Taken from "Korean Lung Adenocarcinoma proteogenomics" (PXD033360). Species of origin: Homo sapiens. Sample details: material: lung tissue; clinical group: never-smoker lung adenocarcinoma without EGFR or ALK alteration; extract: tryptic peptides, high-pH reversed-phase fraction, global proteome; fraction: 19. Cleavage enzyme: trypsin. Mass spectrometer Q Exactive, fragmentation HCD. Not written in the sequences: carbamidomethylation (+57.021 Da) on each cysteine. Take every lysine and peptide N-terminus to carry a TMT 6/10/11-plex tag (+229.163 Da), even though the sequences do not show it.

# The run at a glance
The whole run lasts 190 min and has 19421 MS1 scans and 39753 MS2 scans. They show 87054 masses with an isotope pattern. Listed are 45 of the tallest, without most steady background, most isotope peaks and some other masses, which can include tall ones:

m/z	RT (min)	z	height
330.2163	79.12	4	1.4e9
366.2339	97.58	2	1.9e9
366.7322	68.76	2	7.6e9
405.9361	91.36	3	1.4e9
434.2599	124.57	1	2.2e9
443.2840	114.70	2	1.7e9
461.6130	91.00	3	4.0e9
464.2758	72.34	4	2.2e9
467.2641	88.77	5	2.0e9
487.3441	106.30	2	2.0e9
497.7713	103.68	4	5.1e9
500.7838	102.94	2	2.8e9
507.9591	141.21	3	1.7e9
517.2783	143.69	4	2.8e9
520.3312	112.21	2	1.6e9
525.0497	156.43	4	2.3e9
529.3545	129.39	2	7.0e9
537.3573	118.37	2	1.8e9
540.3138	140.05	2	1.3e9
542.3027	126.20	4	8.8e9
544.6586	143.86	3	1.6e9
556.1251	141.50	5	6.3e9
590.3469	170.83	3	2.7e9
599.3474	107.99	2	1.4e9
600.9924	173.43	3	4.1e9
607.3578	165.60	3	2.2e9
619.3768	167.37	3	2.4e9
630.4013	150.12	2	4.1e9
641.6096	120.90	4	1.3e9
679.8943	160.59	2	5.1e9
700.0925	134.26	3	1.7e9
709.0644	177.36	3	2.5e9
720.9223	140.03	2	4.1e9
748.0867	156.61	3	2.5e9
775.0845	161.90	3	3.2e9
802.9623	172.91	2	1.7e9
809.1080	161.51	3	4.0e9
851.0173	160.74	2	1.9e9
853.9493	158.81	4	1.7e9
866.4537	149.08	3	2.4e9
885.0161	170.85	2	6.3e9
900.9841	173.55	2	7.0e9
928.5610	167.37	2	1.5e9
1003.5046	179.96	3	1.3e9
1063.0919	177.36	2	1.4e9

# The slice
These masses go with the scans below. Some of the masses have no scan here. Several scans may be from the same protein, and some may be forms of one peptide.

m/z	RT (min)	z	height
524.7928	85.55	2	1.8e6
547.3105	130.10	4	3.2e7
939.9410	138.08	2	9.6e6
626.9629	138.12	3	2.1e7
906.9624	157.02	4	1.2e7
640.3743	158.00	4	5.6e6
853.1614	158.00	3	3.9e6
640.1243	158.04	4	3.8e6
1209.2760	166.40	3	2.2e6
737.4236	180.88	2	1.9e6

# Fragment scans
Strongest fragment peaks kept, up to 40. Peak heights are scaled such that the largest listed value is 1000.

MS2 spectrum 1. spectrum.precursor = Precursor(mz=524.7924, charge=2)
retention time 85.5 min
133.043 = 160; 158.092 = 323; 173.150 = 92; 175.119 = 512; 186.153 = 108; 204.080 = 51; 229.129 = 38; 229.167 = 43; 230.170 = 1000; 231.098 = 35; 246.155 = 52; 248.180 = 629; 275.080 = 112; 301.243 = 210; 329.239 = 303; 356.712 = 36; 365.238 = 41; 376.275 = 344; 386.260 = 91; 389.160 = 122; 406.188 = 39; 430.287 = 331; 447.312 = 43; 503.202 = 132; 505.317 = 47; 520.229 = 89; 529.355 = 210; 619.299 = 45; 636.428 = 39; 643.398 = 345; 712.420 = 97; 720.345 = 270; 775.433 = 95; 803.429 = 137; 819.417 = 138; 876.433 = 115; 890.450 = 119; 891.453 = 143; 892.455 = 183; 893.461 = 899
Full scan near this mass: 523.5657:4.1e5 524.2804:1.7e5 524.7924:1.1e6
Call: VTVNCAR
How sure: 99%
Protein: Periostin (POSTN, Q15063) (or a close relative)
Peak annotations: imm C(cam) (133.043); y1-NH3 (158.092); y1 (175.119); y2-NH3 (229.129); tag ion (230.170); y2 (246.155); NC internal (275.080); a1 (301.243); b1 (329.239); y3-NH3 (389.160); y3 (406.188); b2 (430.287); y4-NH3 (503.202); y4 (520.229); b3 (529.355); y5 (619.299); b4 (643.398); y6 (720.345); a5 (775.433); b5 (803.429)

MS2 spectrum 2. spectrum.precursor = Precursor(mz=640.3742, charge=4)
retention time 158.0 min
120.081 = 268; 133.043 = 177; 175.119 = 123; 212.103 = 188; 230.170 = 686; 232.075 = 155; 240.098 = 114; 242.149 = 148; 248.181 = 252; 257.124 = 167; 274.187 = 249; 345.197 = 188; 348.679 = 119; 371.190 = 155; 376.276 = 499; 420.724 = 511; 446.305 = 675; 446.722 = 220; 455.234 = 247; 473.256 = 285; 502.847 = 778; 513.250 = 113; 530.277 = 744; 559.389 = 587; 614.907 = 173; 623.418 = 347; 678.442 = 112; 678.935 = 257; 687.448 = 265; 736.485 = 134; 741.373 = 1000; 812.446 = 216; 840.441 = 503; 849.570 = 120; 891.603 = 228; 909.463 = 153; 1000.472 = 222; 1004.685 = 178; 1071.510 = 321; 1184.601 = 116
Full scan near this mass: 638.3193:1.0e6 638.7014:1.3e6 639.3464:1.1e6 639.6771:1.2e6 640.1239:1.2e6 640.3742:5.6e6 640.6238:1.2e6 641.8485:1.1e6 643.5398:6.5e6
Call: DQGPNVCALQQILGTKK via the M+1 peak
How sure: 99%
Protein: Periostin (POSTN, Q15063)
Peak annotations: imm C(cam) (133.043); PN internal (212.103); tag ion (230.170); CA internal (232.075); LQ internal (242.149); QQ internal (257.124); b1 (345.197); y1 (376.276); y4++ (446.305); b2 (473.256); y5++ (502.847); b3-NH3 (513.250); b3 (530.277); y6++ (559.389); y7-NH3++ (614.907); y7++ (623.418); y8-H2O++ (678.442); y8-NH3++ (678.935); y8++ (687.448); b5 (741.373); a6 (812.446); b6 (840.441); y4 (891.603); b7 (1000.472); y5 (1004.685); b8 (1071.510); b9 (1184.601)

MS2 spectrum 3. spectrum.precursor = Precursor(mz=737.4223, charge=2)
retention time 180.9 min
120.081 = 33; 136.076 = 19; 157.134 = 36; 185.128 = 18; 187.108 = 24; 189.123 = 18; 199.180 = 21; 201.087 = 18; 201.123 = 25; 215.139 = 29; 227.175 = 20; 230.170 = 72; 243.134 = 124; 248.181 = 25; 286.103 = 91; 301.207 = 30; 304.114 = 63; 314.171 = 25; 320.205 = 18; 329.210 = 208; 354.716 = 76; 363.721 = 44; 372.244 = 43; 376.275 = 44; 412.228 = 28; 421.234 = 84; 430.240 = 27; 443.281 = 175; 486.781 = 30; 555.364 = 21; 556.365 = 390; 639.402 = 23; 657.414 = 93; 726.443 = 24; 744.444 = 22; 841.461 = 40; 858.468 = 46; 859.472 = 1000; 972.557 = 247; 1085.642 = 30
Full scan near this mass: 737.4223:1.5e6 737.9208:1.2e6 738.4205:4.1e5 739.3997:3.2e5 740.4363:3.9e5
Call: AAAITSDILEALG
How sure: 99%
Protein: Periostin (POSTN, Q15063)
Peak annotations: AI-CO internal (157.134); AI internal (185.128); y2 (189.123); IL-CO internal (199.180); EA internal (201.087); IT internal (215.139); IL internal (227.175); tag ion (230.170); LE internal (243.134); TSD-H2O internal (286.103); b1 (301.207); TSD internal (304.114); LEA internal (314.171); b2 (372.244); b3 (443.281); b4 (556.365); b5-H2O (639.402); b5 (657.414); b6 (744.444); b7-H2O (841.461); b7 (859.472); b8 (972.557); b9 (1085.642)

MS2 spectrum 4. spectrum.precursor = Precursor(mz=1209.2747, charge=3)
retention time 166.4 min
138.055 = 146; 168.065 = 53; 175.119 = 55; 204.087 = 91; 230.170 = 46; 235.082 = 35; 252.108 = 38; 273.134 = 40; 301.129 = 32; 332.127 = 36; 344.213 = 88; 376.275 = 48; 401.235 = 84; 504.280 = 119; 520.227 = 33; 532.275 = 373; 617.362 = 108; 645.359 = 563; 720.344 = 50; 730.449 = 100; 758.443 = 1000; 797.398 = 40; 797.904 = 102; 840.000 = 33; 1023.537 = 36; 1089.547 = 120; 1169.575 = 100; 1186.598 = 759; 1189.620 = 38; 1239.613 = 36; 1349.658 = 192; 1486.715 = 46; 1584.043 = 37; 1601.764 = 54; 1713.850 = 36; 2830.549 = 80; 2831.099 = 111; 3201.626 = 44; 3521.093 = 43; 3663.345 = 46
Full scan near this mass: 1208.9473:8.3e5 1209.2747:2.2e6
Call: NGMIIPSM(+15.99)YNNLGLFINHYPNGVVTVNCAR via the M+2 peak
How sure: 65%
Also possible: NGMIIPSM(+15.99)YNNLGLFIN(+0.98)HYPNGVVTVNCAR via the M+1 peak, probability 10%; NGMIIP(+15.99)SMYNNLGLFINHYPNGVVTVNCAR via the M+2 peak, probability 5%
Protein: Periostin (POSTN, Q15063), if the peptide is right
Peak annotations (top candidate): y1 (175.119); tag ion (230.170); y4-NH3++ (252.108); HY-CO internal (273.134); HY internal (301.129); PSM(+15.99) internal (332.127); b1 (344.213); b2 (401.235); a3 (504.280); y4 (520.227); b3 (532.275); a4 (617.362); b4 (645.359); y6 (720.344); a5 (730.449); b5 (758.443); y11-NH3 (1169.575); y11 (1186.598); y12 (1349.658); y13 (1486.715); y15 (1713.850); b27-NH3 (3201.626)

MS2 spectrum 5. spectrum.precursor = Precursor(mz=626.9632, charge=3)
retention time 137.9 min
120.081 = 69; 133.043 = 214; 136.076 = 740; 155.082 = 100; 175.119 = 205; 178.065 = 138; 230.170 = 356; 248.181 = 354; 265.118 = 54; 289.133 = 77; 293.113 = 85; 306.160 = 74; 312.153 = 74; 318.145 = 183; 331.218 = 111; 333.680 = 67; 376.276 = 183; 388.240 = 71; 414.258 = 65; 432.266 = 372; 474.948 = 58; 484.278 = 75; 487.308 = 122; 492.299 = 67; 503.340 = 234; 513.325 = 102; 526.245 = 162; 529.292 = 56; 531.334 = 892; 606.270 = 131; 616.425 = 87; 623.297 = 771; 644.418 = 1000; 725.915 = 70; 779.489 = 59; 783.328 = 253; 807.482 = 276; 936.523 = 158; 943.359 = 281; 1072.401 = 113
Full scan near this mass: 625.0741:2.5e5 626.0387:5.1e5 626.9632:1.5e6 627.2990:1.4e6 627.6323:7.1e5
Call: TTVLYECCPGYMR
How sure: 99%
Protein: Periostin (POSTN, Q15063)
Peak annotations: imm C(cam) (133.043); imm Y (136.076); PG internal (155.082); y1 (175.119); tag ion (230.170); YE-CO internal (265.118); y2-NH3 (289.133); YE internal (293.113); y2 (306.160); y5++ (312.153); PGY internal (318.145); b1 (331.218); b2-H2O (414.258); b2 (432.266); a3 (503.340); b3-H2O (513.325); y4 (526.245); b3 (531.334); y5-NH3 (606.270); a4 (616.425); y5 (623.297); b4 (644.418); a5 (779.489); y6 (783.328); b5 (807.482); b6 (936.523); y7 (943.359); y8 (1072.401)

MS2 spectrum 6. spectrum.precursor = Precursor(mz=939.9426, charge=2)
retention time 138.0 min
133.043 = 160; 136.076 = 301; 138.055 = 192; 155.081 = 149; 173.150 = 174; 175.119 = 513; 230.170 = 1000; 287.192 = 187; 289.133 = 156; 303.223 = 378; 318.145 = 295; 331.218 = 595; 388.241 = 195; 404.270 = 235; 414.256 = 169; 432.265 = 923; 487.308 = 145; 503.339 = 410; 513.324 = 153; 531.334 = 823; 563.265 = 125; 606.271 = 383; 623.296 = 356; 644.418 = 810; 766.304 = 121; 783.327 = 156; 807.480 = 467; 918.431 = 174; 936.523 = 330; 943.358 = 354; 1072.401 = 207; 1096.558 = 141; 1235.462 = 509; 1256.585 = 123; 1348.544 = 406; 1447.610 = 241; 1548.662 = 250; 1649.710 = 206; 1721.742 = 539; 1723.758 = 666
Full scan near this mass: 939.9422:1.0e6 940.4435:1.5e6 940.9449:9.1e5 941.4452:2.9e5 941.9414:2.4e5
Same neutral mass as scan 5, in a different charge state and at about the same time. The peaks in common include that scan's b4, b5, b6, y1, y5, y6, y7 and y8.
Call: TTVLYECCPGYMR
How sure: 99%
Protein: Periostin (POSTN, Q15063)
Peak annotations: imm C(cam) (133.043); imm Y (136.076); PG internal (155.081); y1 (175.119); tag ion (230.170); y2-NH3 (289.133); a1 (303.223); PGY internal (318.145); b1 (331.218); a2 (404.270); b2-H2O (414.256); b2 (432.265); a3 (503.339); b3-H2O (513.324); b3 (531.334); y5-NH3 (606.271); y5 (623.296); b4 (644.418); y6-NH3 (766.304); y6 (783.327); b5 (807.480); b6 (936.523); y7 (943.358); y8 (1072.401); b7 (1096.558); y9 (1235.462); b8 (1256.585); y10 (1348.544); y11 (1447.610); y12 (1548.662)

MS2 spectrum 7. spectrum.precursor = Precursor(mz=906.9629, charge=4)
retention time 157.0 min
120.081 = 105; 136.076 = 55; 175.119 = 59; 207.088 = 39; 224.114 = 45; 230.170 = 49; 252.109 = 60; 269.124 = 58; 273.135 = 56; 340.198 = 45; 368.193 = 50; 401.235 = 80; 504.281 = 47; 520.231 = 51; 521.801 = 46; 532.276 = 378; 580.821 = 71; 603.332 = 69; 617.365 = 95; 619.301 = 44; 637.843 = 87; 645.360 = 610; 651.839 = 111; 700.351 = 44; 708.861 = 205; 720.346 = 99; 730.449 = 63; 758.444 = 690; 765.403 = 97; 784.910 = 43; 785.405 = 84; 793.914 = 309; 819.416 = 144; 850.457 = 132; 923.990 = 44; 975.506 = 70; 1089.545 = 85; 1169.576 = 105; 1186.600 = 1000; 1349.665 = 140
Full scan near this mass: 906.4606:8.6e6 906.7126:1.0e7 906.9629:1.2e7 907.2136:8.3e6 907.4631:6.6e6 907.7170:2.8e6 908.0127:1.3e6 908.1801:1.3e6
Call: NGMIIPSM(+15.99)YNNLGLFINHYPNGVVTVNCAR via the M+1 peak
How sure: 70%
Also possible: NGMIIP(+15.99)SMYNNLGLFINHYPNGVVTVNCAR via the M+1 peak, probability 10%
Localization is not certain.
Protein: Periostin (POSTN, Q15063), if the peptide is right
Peak annotations (top candidate): imm F (120.081); imm Y (136.076); y1 (175.119); NH-CO internal (224.114); tag ion (230.170); NH internal (252.109); PNG internal (269.124); PNGV internal (368.193); b2 (401.235); a3 (504.281); y4 (520.231); b3 (532.276); a4 (617.365); y5 (619.301); b4 (645.360); y6 (720.346); a5 (730.449); b5 (758.444); y7 (819.416); y9 (975.506); y11-NH3 (1169.576); y11 (1186.600); y12 (1349.665)

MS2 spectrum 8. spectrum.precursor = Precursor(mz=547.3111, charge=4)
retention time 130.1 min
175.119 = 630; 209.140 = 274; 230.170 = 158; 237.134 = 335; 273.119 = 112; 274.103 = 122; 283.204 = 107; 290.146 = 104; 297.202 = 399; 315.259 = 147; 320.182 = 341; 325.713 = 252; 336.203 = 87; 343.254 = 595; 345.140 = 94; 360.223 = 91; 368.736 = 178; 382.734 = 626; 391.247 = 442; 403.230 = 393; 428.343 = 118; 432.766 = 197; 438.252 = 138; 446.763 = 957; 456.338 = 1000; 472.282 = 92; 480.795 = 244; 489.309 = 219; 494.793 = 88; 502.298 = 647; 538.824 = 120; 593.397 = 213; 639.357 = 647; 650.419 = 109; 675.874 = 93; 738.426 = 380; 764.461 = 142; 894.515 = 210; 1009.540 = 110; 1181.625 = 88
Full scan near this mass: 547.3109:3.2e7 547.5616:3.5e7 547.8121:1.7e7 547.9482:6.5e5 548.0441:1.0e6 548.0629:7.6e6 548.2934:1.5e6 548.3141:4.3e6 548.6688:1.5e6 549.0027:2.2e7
Call: IIHGNQIATN(+0.98)GVVHVIDR
How sure: 99%
Protein: Periostin (POSTN, Q15063)
Peak annotations: y1 (175.119); VH-CO internal (209.140); tag ion (230.170); VH internal (237.134); y2-NH3 (273.119); TN(+0.98)G internal (274.103); y2 (290.146); b3++ (297.202); a1 (315.259); y5++ (320.182); b4++ (325.713); VVH internal (336.203); b1 (343.254); ATN(+0.98)G internal (345.140); b5++ (382.734); y3 (403.230); a2 (428.343); b6-NH3++ (438.252); b6++ (446.763); b2 (456.338); b7-NH3++ (494.793); y4 (502.298); b8++ (538.824); b3 (593.397); y5 (639.357); b4 (650.419); y6 (738.426); b5 (764.461); y8 (894.515); y9 (1009.540); y11 (1181.625)

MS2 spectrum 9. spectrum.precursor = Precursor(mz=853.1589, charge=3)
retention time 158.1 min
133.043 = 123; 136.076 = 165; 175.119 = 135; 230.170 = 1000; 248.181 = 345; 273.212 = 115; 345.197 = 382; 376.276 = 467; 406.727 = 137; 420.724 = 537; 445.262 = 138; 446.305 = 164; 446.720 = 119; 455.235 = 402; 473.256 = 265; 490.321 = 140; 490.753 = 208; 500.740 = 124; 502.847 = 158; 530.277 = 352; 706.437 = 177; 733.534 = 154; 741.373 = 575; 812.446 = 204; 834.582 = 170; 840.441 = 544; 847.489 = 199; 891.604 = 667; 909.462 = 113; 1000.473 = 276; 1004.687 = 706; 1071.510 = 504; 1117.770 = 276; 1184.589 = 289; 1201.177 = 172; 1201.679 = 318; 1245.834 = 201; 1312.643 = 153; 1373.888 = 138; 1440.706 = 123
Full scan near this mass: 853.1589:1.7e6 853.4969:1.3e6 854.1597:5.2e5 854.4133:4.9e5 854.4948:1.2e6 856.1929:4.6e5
Call: DQGPNVCALQQILGTKK
How sure: 99%
Protein: Periostin (POSTN, Q15063)
Peak annotations: imm C(cam) (133.043); tag ion (230.170); b1 (345.197); y1 (376.276); a2 (445.262); y4++ (446.305); b2 (473.256); y5++ (502.847); b3 (530.277); y2 (733.534); b5 (741.373); a6 (812.446); y3 (834.582); b6 (840.441); precursor-NH3+++ (847.489); y4 (891.604); b7 (1000.473); y5 (1004.687); b8 (1071.510); y6 (1117.770); b9 (1184.589); y7 (1245.834); b10 (1312.643); y8 (1373.888); b11 (1440.706)

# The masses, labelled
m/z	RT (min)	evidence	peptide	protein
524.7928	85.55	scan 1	VTVNCAR	POSTN (or a close relative)
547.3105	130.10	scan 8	IIHGNQIATN(+0.98)GVVHVIDR	POSTN
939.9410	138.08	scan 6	TTVLYECCPGYMR	POSTN
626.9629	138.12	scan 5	TTVLYECCPGYMR	POSTN
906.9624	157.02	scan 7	NGMIIPSM(+15.99)YNNLGLFINHYPNGVVTVNCAR via the M+1 peak (uncertain)	POSTN, if the peptide is right
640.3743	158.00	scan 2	DQGPNVCALQQILGTKK via the M+1 peak	POSTN
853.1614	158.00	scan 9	DQGPNVCALQQILGTKK	POSTN
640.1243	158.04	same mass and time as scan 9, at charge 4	DQGPNVCALQQILGTKK	POSTN
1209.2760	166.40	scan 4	NGMIIPSM(+15.99)YNNLGLFINHYPNGVVTVNCAR via the M+2 peak (uncertain)	POSTN, if the peptide is right
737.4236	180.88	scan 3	AAAITSDILEALG	POSTN

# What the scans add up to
- Scans 1, 2, 3, 5, 6, 8 and 9: 5 peptides of Periostin (POSTN, Q15063). These scans cover residues 38-54, 73-85, 204-228 and 252-264 of its 836 residues. 1 of the peptides could also come from a close relative. Scans 4 and 7 may belong here too.